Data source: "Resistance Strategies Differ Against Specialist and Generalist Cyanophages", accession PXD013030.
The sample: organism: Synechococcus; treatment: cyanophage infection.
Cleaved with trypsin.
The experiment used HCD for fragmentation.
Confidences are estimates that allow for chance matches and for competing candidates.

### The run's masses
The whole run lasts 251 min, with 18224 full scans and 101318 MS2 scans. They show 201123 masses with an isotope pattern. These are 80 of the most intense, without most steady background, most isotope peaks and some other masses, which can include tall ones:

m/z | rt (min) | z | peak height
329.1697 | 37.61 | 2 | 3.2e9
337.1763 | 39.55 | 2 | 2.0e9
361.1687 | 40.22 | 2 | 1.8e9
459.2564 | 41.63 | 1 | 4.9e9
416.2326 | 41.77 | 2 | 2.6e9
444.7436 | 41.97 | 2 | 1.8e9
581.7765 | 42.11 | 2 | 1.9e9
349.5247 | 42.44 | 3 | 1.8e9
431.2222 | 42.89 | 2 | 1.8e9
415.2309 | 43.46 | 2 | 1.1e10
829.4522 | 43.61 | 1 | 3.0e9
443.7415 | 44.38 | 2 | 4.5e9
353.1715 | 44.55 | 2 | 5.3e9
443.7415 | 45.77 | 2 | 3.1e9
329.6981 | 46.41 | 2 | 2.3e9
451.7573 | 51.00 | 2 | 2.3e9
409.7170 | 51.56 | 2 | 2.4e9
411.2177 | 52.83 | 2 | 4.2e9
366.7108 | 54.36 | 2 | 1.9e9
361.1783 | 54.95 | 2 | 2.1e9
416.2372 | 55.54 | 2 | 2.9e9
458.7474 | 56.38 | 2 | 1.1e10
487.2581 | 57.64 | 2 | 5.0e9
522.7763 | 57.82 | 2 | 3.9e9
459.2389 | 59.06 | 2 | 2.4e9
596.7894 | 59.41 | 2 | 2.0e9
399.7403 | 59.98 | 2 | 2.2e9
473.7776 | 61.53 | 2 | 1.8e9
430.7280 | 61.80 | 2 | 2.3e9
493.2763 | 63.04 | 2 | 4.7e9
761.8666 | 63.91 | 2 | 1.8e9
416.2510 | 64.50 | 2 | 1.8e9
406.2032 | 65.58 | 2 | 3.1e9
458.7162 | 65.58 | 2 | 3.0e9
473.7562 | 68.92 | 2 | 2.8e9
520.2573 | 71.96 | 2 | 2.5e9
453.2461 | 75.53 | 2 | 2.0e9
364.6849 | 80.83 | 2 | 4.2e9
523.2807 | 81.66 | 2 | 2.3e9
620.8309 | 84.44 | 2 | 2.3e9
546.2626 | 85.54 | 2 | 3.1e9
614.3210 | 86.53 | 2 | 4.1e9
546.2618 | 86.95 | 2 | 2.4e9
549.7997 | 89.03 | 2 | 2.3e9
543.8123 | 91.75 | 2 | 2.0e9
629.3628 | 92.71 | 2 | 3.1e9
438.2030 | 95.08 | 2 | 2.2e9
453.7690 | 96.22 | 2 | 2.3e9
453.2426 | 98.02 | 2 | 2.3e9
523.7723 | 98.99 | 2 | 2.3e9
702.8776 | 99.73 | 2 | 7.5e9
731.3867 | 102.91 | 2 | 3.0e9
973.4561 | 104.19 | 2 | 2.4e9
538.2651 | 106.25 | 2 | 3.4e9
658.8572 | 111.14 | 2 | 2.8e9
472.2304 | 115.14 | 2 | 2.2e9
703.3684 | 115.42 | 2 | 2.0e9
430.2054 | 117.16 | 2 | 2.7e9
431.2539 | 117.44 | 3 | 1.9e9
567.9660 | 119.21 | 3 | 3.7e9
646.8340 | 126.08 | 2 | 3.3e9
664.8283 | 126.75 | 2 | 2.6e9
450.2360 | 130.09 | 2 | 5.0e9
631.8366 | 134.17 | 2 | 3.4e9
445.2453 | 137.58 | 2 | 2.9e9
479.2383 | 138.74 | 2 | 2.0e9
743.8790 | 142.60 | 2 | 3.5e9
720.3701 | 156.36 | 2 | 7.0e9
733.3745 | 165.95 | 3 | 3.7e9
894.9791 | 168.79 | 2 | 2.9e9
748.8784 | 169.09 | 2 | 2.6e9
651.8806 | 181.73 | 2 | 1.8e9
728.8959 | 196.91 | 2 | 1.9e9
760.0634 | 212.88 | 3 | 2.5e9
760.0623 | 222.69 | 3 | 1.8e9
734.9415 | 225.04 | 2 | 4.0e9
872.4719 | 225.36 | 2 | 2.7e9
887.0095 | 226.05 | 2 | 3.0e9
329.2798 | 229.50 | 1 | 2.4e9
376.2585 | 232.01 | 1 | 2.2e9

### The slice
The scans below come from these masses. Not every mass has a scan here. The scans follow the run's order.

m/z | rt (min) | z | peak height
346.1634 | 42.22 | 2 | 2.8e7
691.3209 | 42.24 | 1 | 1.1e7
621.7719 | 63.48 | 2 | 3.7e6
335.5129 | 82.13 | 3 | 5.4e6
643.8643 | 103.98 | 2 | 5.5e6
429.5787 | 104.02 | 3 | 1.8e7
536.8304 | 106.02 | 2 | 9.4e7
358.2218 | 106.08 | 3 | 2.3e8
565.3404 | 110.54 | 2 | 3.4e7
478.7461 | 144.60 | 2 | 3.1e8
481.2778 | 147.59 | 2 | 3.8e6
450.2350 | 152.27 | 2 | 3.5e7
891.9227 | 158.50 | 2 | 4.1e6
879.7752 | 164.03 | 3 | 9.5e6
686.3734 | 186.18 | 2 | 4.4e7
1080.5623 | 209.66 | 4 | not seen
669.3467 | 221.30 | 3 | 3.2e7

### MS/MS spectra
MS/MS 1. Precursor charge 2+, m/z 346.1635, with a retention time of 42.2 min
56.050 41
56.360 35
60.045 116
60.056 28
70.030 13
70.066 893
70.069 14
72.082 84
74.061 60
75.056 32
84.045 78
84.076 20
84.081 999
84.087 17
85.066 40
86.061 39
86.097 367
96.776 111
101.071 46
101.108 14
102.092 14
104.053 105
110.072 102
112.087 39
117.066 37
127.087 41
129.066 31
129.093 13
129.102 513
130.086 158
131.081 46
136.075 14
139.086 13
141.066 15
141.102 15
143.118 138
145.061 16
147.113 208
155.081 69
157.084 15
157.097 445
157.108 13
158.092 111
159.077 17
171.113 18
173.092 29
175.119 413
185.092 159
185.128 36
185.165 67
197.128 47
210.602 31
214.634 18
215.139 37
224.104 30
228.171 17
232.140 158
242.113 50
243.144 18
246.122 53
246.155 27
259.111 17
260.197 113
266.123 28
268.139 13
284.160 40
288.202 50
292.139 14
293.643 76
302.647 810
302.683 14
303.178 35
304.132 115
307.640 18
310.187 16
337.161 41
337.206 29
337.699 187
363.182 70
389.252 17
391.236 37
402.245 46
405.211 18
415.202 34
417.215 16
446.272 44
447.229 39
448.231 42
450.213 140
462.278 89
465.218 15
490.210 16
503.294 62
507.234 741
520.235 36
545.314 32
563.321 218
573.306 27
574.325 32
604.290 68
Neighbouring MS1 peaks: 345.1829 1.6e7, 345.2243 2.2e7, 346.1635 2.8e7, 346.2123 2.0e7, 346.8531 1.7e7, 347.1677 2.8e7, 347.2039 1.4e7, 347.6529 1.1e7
Best hit: SPGSGMR
Posterior probability: 0.85
Annotation: y1+ at 175.119, y3+ at 363.182, y4+ at 450.213, y5+ at 507.234, y6+ at 604.290, y6++ at 302.647, b2+ at 185.092, b3+ at 242.113, y1-H2O+ at 157.108, y1-NH3+ at 158.092, y5-NH3+ at 490.210, y6-H2O++ at 293.643, b3-H2O+ at 224.104, a1+ at 60.045, a2+ at 157.097, precursor-H2O++ at 337.161, GS-CO internal at 117.066, PG-CO internal at 127.087, GS internal at 145.061, PG internal at 155.081, immonium P at 70.066, immonium M at 104.053, immonium R-NH3 at 112.087

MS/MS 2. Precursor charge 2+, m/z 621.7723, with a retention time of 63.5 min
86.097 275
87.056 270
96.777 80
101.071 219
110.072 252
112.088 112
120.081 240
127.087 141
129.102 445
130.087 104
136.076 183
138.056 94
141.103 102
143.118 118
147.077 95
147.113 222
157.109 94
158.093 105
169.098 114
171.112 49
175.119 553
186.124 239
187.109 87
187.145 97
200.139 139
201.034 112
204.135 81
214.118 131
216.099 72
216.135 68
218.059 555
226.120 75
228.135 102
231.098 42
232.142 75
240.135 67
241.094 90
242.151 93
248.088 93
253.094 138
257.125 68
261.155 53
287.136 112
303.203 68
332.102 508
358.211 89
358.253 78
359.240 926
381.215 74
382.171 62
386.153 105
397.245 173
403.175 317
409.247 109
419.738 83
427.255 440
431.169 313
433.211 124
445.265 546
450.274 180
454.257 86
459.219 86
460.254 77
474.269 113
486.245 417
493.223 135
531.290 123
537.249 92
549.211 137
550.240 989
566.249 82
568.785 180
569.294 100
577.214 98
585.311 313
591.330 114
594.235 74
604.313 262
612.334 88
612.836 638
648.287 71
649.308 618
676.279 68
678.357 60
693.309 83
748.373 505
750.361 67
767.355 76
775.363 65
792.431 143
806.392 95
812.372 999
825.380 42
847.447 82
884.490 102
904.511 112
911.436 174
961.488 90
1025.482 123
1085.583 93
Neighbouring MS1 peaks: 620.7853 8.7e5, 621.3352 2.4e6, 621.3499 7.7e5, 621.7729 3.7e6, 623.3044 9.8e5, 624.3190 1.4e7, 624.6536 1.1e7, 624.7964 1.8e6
Best hit: GC(cam)NVYVGGGM(ox)GR
Posterior probability: 0.99
Annotation: y1+ at 175.119, y2+ at 232.142, y5+ at 493.223, y6+ at 550.240, y7+ at 649.308, y8+ at 812.372, y9+ at 911.436, y10+ at 1025.482, b2+ at 218.059, b3+ at 332.102, b4+ at 431.169, b5+ at 594.235, b6+ at 693.309, y1-H2O+ at 157.109, y1-NH3+ at 158.093, y6-CH4SO+ at 486.245, y7-CH4SO+ at 585.311, y8-CH4SO+ at 748.373, y9-CH4SO+ at 847.447, y10-CH4SO+ at 961.488, b6-NH3+ at 676.279, a4+ at 403.175, VGG internal at 214.118, immonium N at 87.056, immonium R-NH3 at 112.088, immonium Y at 136.076

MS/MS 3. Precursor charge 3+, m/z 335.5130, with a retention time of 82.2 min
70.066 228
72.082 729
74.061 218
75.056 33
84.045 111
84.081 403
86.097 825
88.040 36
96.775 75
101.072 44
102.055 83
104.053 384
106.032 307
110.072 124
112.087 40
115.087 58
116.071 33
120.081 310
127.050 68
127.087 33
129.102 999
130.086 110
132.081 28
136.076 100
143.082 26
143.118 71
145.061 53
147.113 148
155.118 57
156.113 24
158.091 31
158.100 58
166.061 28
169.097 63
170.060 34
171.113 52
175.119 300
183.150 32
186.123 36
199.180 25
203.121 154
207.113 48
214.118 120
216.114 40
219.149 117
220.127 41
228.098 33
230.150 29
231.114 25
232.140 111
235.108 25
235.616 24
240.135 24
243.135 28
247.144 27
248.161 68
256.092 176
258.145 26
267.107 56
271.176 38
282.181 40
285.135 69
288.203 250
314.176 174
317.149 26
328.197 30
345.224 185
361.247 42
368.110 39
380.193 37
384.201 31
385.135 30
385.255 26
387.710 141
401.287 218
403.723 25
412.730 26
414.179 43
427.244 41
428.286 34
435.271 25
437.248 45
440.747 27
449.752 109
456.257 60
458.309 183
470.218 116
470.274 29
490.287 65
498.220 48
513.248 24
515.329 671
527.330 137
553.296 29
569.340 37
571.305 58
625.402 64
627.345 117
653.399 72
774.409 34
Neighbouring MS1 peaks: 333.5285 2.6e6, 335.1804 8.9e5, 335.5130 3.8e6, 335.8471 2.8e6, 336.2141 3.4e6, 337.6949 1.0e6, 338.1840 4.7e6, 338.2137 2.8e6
Best hit: MVFHEITK
Posterior probability: 0.99
Annotation: y1+ at 147.113, y1++ at 74.061, y2+ at 248.161, y3+ at 361.247, y4+ at 490.287, y5+ at 627.345, y5++ at 314.176, y6+ at 774.409, y6++ at 387.710, y7++ at 437.248, b2+ at 231.114, y1-H2O+ at 129.102, y1-NH3+ at 130.086, y2-H2O+ at 230.150, y2-NH3++ at 116.071, a2+ at 203.121, HEI internal at 380.193, VFH internal at 384.201, FHE internal at 414.179, VFHE internal at 513.248, immonium V at 72.082, immonium E-H2O at 84.045, immonium K-NH3 at 84.081, immonium L/I at 86.097, immonium E at 102.055, immonium M at 104.053, immonium H at 110.072, immonium F at 120.081

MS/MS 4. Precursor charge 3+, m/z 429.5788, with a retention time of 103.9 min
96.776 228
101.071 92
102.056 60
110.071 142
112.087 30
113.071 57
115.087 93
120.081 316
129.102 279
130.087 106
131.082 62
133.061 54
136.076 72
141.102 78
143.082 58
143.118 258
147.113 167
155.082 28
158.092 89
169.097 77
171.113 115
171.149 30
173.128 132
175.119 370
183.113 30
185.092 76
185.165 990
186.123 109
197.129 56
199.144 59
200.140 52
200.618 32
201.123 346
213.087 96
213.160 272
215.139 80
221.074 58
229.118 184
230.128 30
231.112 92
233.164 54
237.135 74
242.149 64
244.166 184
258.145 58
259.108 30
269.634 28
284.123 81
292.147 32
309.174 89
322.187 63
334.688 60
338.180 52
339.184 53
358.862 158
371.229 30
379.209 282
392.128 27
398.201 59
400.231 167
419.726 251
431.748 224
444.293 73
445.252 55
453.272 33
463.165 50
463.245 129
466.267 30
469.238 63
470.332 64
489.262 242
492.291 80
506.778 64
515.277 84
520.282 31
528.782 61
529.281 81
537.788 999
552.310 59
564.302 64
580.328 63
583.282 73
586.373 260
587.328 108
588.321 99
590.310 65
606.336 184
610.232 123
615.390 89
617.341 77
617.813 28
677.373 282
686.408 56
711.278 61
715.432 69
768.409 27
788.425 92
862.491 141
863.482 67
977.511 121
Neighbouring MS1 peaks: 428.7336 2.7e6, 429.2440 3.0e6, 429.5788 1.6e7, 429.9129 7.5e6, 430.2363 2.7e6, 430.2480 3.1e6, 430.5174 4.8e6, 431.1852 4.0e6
Best hit: LVPDK(cam)ANLGFR
Posterior probability: 0.90
Annotation: y1+ at 175.119, y2+ at 322.187, y3+ at 379.209, y4+ at 492.291, y5+ at 606.336, y6+ at 677.373, y7+ at 862.491, y7++ at 431.748, y8+ at 977.511, y8++ at 489.262, y9++ at 537.788, y9+++ at 358.862, y10++ at 587.328, b2+ at 213.160, y1-NH3+ at 158.092, y9-H2O++ at 528.782, a2+ at 185.165, LG-CO internal at 143.118, LG internal at 171.113, PD-CO internal at 185.092, VP internal at 197.129, PD internal at 213.087, PDK(cam) internal at 398.201, PDK(cam)A internal at 469.238, PDK(cam)AN internal at 583.282, immonium R-NH3 at 112.087, immonium F at 120.081, y9-H2O++ isotope at 529.281

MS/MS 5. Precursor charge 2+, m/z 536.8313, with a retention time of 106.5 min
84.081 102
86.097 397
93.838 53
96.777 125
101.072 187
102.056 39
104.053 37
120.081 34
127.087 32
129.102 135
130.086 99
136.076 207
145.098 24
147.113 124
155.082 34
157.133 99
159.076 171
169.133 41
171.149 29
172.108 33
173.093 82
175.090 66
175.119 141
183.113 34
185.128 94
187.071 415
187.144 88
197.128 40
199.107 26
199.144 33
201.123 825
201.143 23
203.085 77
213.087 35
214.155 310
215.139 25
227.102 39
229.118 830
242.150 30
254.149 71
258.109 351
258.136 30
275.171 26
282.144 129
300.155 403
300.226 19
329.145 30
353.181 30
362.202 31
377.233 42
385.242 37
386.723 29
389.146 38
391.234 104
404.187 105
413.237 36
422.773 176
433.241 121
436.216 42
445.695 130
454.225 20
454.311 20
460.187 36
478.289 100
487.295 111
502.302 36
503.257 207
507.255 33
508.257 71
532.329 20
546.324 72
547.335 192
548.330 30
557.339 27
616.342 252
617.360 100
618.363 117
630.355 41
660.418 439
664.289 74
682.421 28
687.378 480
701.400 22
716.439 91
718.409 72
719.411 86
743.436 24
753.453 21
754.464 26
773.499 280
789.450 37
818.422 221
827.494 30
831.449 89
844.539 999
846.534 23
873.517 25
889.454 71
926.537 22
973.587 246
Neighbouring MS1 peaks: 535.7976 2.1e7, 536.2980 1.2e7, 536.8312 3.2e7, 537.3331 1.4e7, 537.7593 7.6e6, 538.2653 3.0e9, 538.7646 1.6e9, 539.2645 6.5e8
Best hit: VEAIIRPFK
Posterior probability: 0.99
Annotation: y1+ at 147.113, y3+ at 391.234, y4+ at 547.335, y5+ at 660.418, y6+ at 773.499, y7+ at 844.539, y7++ at 422.773, y8+ at 973.587, y8++ at 487.295, b2+ at 229.118, b3+ at 300.155, b4+ at 413.237, b6+ at 682.421, b8+ at 926.537, y1-H2O+ at 129.102, y1-NH3+ at 130.086, y8-H2O++ at 478.289, b3-H2O+ at 282.144, a2+ at 201.123, a4+ at 385.242, AI-CO internal at 157.133, AI internal at 185.128, AIIR internal at 454.311, immonium K-NH3 at 84.081, immonium L/I at 86.097, immonium E at 102.056, immonium F at 120.081

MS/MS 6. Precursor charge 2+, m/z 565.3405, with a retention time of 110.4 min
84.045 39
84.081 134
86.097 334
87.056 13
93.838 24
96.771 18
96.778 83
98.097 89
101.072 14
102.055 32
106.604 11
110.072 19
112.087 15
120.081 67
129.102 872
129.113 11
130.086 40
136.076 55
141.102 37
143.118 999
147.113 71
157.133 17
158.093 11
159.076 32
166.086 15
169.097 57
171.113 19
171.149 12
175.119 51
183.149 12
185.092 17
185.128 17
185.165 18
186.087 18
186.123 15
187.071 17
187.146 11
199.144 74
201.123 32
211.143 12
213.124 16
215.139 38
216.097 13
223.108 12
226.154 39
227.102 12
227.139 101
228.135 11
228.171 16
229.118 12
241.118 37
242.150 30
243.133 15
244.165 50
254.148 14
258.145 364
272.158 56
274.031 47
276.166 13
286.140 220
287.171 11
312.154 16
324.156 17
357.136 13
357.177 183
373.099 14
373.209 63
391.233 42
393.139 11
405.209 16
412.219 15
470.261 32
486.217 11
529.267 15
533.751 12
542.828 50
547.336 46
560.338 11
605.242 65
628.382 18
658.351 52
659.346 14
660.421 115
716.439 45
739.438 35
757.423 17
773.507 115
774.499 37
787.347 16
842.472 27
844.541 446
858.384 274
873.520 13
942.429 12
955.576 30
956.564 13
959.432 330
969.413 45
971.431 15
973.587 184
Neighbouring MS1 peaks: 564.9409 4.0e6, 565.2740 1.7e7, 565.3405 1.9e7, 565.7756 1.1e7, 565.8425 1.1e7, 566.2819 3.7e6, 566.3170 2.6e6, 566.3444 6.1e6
Compared with scan 5, this peptide measures about 57.02 Da heavier. The peaks in common include that scan's y1+, y3+, y4+, y5+, y6+, y7+ and y8+. Moved by the same mass: that scan's b2+ to 286.140, b3+ to 357.177, b4+ to 470.261.
Best hit: (cam)-VEAIIRPFK
Posterior probability: 0.80
Alternative assignments: (cam)-VEAIIRFPK, probability 0.05
These differ by one swap of neighbours.
Annotation (first sequence): y1+ at 147.113, y3+ at 391.233, y4+ at 547.336, y5+ at 660.421, y6+ at 773.507, y7+ at 844.541, y8+ at 973.587, b2+ at 286.140, b3+ at 357.177, b4+ at 470.261, y1-NH3+ at 130.086, y8-H2O+ at 955.576, y8-NH3+ at 956.564, a1+ at 129.102, a2+ at 258.145, AI-CO internal at 157.133, AI internal at 185.128, immonium E-H2O at 84.045, immonium K-NH3 at 84.081, immonium L/I at 86.097, immonium E at 102.055, immonium R-NH3 at 112.087, immonium F at 120.081, immonium R at 129.113

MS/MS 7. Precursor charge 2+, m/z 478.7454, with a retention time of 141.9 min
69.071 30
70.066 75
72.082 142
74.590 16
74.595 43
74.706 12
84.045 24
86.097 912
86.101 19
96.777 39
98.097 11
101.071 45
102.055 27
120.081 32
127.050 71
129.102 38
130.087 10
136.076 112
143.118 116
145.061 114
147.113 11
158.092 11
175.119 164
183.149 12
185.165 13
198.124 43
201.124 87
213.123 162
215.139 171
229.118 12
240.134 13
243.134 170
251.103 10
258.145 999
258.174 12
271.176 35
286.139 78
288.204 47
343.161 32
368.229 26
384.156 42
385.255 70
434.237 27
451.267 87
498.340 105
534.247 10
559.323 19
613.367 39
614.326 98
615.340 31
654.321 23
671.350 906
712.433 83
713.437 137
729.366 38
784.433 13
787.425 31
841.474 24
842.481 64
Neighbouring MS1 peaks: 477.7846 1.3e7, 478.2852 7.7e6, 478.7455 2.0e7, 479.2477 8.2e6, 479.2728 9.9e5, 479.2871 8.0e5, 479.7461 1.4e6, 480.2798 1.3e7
Best hit: (cam)-DIGYYLR
Posterior probability: 0.80
Alternative assignments: D(cam)IGYYLR, probability 0.10
Localization is not certain.
Annotation (first sequence): y1+ at 175.119, y2+ at 288.204, y3+ at 451.267, y4+ at 614.326, y5+ at 671.350, y6+ at 784.433, b2+ at 286.139, b3+ at 343.161, y1-NH3+ at 158.092, y2-NH3+ at 271.176, y3-NH3+ at 434.237, y5-NH3+ at 654.321, a1+ at 145.061, a2+ at 258.145, GYY internal at 384.156, immonium L/I at 86.097, immonium Y at 136.076

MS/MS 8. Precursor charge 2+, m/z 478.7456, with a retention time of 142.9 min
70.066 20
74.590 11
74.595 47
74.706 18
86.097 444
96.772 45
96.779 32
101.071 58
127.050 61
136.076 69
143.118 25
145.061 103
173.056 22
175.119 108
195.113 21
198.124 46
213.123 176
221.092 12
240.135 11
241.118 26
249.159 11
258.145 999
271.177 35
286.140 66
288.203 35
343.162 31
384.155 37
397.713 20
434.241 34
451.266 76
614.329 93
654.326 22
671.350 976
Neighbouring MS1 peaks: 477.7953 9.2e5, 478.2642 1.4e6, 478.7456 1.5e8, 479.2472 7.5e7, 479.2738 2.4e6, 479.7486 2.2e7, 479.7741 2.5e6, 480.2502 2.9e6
Best hit: (cam)-DIGYYLR
Posterior probability: 0.80
Alternative assignments: D(cam)IGYYLR, probability 0.10
Localization is not certain.
Annotation (first sequence): y1+ at 175.119, y2+ at 288.203, y3+ at 451.266, y4+ at 614.329, y5+ at 671.350, b1+ at 173.056, b2+ at 286.140, b3+ at 343.162, y2-NH3+ at 271.177, y3-NH3+ at 434.241, y5-NH3+ at 654.326, a1+ at 145.061, a2+ at 258.145, GY internal at 221.092, GYY internal at 384.155, immonium L/I at 86.097, immonium Y at 136.076

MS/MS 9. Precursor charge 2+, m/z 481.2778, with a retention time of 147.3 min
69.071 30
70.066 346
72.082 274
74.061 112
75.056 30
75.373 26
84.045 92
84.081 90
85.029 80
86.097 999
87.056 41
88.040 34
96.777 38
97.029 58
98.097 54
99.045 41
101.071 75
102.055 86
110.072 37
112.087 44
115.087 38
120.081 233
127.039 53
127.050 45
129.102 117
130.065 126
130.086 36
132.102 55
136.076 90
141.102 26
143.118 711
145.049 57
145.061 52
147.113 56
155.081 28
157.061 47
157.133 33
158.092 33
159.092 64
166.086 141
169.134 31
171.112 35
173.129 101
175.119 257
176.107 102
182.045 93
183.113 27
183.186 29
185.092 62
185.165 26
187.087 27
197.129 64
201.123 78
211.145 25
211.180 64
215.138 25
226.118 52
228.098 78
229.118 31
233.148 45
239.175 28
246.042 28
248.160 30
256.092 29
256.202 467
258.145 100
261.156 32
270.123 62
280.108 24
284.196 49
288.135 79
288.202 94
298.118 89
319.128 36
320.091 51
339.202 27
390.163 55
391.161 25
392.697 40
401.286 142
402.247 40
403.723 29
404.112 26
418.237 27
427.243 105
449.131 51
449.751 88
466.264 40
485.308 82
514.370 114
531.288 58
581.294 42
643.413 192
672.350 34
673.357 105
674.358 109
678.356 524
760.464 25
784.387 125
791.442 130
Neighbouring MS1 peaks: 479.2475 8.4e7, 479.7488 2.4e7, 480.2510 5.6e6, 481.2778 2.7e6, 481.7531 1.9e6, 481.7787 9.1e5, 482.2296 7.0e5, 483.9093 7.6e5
Best hit: (cam)-LLFENLR
Posterior probability: 0.85
Annotation: y1+ at 175.119, y2+ at 288.202, y3+ at 402.247, y4+ at 531.288, y5+ at 678.356, y6+ at 791.442, b1+ at 171.112, b2+ at 284.196, y1-NH3+ at 158.092, a1+ at 143.118, a2+ at 256.202, FEN internal at 391.161, immonium E-H2O at 84.045, immonium L/I at 86.097, immonium N at 87.056, immonium E at 102.055, immonium R-NH3 at 112.087, immonium F at 120.081

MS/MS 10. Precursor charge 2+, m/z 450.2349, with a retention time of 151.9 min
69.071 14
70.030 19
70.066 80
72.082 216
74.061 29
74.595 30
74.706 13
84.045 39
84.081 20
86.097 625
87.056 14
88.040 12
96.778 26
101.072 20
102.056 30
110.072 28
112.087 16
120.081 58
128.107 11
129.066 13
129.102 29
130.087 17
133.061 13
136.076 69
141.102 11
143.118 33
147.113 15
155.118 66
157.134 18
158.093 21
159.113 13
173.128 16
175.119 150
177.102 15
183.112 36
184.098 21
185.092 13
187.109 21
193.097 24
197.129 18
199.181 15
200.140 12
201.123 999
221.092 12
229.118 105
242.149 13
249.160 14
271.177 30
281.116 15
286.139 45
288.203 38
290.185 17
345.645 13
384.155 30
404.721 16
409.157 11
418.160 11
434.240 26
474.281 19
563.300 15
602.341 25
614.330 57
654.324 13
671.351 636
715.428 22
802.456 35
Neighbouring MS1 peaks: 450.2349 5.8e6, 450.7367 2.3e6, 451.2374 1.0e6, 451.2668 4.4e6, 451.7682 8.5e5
Best hit: unknown

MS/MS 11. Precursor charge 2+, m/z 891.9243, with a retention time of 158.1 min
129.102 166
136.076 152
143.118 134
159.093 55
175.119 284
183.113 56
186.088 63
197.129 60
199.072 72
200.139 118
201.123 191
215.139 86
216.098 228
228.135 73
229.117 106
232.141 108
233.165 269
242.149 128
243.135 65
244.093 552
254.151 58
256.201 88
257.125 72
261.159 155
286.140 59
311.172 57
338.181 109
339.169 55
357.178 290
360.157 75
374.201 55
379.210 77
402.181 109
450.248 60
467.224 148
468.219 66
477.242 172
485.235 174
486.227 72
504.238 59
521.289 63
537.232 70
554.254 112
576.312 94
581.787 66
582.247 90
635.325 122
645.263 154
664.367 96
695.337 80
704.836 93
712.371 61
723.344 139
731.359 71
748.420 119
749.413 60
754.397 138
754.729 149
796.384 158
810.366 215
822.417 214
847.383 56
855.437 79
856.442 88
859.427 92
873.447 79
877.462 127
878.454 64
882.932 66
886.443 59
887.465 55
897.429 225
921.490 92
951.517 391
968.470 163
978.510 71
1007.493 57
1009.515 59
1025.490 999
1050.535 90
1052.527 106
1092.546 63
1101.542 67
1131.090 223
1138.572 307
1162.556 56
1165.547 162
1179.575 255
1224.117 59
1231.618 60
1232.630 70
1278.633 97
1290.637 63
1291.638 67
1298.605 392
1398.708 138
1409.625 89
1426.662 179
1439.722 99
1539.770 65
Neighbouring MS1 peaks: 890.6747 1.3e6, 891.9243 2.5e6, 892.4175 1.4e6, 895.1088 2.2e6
Best hit: (cam)-GELQC(cam)IGATTLDEYR
Posterior probability: 0.70
Annotation: y1+ at 175.119, y2+ at 338.181, y3+ at 467.224, y4+ at 582.247, y5+ at 695.337, y6+ at 796.384, y7+ at 897.429, y8+ at 968.470, y9+ at 1025.490, y10+ at 1138.572, y11+ at 1298.605, y12+ at 1426.662, b2+ at 244.093, b3+ at 357.178, b4+ at 485.235, b5+ at 645.263, y9-H2O++ at 504.238, y12-NH3+ at 1409.625, y12-H2O++ at 704.836, b3-H2O+ at 339.169, a2+ at 216.098, IGA internal at 242.149, LQC(cam) internal at 402.181, immonium Y at 136.076

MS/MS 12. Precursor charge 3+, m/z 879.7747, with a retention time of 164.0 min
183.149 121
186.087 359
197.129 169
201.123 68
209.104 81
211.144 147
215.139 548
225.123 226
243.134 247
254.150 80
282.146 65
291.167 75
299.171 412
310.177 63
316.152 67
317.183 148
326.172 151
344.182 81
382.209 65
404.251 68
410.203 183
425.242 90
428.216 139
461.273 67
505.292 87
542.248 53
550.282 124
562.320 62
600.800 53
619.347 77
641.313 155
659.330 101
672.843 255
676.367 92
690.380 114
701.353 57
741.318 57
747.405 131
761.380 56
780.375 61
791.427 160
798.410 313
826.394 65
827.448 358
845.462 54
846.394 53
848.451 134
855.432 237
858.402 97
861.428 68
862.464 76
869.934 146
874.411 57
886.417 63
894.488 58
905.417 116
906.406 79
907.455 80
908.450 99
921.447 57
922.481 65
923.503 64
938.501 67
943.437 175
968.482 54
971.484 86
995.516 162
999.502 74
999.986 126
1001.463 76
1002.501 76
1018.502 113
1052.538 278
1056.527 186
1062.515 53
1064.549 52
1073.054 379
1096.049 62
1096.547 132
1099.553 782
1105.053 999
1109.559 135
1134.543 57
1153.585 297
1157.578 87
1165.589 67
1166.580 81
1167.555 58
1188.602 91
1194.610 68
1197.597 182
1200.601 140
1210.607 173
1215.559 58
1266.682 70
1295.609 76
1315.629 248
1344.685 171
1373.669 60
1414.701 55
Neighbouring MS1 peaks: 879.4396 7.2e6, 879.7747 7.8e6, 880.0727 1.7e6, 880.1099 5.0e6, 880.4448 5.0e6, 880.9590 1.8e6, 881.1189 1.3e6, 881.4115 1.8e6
Best hit: not identified

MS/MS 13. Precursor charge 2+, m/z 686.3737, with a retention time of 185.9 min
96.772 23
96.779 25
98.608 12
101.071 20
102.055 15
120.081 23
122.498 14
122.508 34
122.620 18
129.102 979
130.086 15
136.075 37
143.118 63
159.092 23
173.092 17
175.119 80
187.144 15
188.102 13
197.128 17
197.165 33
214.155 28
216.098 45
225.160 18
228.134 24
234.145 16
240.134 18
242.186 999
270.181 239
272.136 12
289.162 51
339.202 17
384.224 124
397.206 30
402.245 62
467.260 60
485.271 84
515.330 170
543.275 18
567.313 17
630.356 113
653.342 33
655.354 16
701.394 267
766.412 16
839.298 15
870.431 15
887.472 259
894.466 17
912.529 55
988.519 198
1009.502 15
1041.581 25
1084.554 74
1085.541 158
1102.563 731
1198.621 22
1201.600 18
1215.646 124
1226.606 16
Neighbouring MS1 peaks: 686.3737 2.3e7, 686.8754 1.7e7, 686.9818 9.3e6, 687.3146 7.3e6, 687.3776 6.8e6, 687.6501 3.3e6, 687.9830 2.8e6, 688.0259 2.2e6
Best hit: (cam)-VLNTWADILNR
Posterior probability: 0.40
Alternative assignments: (cam)-VINTWADIINR, probability 0.40
Leucine and isoleucine cannot be told apart here.
Annotation (first sequence): y1+ at 175.119, y2+ at 289.162, y3+ at 402.245, y4+ at 515.330, y5+ at 630.356, y6+ at 701.394, y7+ at 887.472, y8+ at 988.519, y9+ at 1102.563, y10+ at 1215.646, b2+ at 270.181, b3+ at 384.224, b4+ at 485.271, y2-NH3+ at 272.136, y9-H2O+ at 1084.554, y9-NH3+ at 1085.541, y9-NH3++ at 543.275, y10-NH3+ at 1198.621, b4-H2O+ at 467.260, b5-H2O+ at 653.342, a1+ at 129.102, a2+ at 242.186, NT-CO internal at 188.102, NT internal at 216.098, LN internal at 228.134, immonium W at 159.092

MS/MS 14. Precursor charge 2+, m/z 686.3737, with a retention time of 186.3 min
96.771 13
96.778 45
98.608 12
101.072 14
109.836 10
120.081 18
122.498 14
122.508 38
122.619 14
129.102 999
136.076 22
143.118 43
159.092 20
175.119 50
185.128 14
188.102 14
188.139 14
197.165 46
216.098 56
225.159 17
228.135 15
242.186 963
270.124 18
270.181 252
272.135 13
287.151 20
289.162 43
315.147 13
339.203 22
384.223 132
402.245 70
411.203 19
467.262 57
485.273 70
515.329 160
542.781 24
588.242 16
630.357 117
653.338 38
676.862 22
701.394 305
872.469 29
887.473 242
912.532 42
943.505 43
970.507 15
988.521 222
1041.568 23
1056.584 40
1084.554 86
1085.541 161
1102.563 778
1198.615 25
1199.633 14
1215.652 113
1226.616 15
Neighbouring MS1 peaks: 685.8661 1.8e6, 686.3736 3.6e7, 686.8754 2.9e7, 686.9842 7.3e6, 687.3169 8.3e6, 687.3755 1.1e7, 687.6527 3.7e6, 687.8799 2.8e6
Best hit: (cam)-VLNTWADILNR
Posterior probability: 0.40
Alternative assignments: (cam)-VINTWADIINR, probability 0.40
Leucine and isoleucine cannot be told apart here.
Annotation (first sequence): y1+ at 175.119, y2+ at 289.162, y3+ at 402.245, y4+ at 515.329, y5+ at 630.357, y6+ at 701.394, y7+ at 887.473, y8+ at 988.521, y9+ at 1102.563, y10+ at 1215.652, b2+ at 270.181, b3+ at 384.223, b4+ at 485.273, b8+ at 970.507, y2-NH3+ at 272.135, y9-H2O+ at 1084.554, y9-NH3+ at 1085.541, y9-H2O++ at 542.781, y10-NH3+ at 1198.615, b4-H2O+ at 467.262, b5-H2O+ at 653.338, a1+ at 129.102, a2+ at 242.186, NT-CO internal at 188.102, NT internal at 216.098, LN internal at 228.135, immonium W at 159.092

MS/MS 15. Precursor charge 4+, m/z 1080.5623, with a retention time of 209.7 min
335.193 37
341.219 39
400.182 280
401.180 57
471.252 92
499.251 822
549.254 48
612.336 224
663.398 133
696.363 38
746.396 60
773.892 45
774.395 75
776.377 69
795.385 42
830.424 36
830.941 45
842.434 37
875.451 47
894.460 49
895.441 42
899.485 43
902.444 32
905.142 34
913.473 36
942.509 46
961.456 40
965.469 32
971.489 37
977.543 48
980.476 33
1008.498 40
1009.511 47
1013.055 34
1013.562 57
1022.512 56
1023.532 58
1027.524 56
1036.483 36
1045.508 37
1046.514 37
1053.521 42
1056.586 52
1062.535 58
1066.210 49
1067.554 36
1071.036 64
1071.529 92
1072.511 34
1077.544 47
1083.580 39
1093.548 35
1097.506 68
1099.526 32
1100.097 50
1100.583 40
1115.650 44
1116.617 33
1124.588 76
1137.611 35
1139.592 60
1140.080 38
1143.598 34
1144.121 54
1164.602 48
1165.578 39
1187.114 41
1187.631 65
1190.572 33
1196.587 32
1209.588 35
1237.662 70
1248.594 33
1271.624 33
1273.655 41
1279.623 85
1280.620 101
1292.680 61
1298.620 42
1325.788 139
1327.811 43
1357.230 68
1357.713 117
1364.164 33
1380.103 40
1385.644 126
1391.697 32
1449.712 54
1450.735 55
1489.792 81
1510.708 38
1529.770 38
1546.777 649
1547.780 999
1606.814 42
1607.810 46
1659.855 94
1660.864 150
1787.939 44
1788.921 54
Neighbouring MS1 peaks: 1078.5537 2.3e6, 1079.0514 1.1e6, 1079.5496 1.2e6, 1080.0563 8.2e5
Best hit: no reliable match

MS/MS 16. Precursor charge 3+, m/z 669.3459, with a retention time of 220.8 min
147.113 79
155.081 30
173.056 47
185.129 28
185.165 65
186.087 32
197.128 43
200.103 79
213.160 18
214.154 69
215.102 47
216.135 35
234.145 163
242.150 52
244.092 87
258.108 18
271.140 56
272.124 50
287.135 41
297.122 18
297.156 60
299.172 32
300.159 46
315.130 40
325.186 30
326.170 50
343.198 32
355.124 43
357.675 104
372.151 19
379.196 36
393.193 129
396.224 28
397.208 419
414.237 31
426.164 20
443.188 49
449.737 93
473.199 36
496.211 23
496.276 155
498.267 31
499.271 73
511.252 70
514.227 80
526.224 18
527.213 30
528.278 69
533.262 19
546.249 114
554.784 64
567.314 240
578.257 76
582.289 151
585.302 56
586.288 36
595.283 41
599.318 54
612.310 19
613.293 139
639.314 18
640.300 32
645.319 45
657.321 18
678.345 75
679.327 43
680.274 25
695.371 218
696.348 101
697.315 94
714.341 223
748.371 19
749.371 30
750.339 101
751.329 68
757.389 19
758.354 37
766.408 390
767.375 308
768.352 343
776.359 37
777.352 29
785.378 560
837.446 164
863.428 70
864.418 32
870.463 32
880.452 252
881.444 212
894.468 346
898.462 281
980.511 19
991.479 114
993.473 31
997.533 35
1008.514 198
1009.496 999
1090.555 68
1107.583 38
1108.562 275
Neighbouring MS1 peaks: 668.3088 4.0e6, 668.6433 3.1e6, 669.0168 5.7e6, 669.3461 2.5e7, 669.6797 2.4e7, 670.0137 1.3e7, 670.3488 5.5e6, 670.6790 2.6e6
Best hit: not identified

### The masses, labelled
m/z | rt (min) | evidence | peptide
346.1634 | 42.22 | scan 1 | SPGSGMR
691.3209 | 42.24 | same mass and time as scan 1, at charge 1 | SPGSGMR
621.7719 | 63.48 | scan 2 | GC(cam)NVYVGGGM(ox)GR
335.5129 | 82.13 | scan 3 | MVFHEITK
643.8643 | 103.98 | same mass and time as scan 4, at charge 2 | LVPDK(cam)ANLGFR
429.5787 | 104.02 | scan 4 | LVPDK(cam)ANLGFR
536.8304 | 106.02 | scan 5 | VEAIIRPFK
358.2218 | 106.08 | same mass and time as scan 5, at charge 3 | VEAIIRPFK
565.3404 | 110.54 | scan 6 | (cam)-VEAIIRPFK (uncertain)
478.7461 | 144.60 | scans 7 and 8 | (cam)-DIGYYLR (site uncertain)
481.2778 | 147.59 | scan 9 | (cam)-LLFENLR
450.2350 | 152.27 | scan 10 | no label
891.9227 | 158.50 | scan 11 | (cam)-GELQC(cam)IGATTLDEYR (uncertain)
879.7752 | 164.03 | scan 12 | no label
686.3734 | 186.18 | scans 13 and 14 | (cam)-VLNTWADILNR (I or L uncertain)
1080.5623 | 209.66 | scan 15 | no label
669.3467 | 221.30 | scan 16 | no label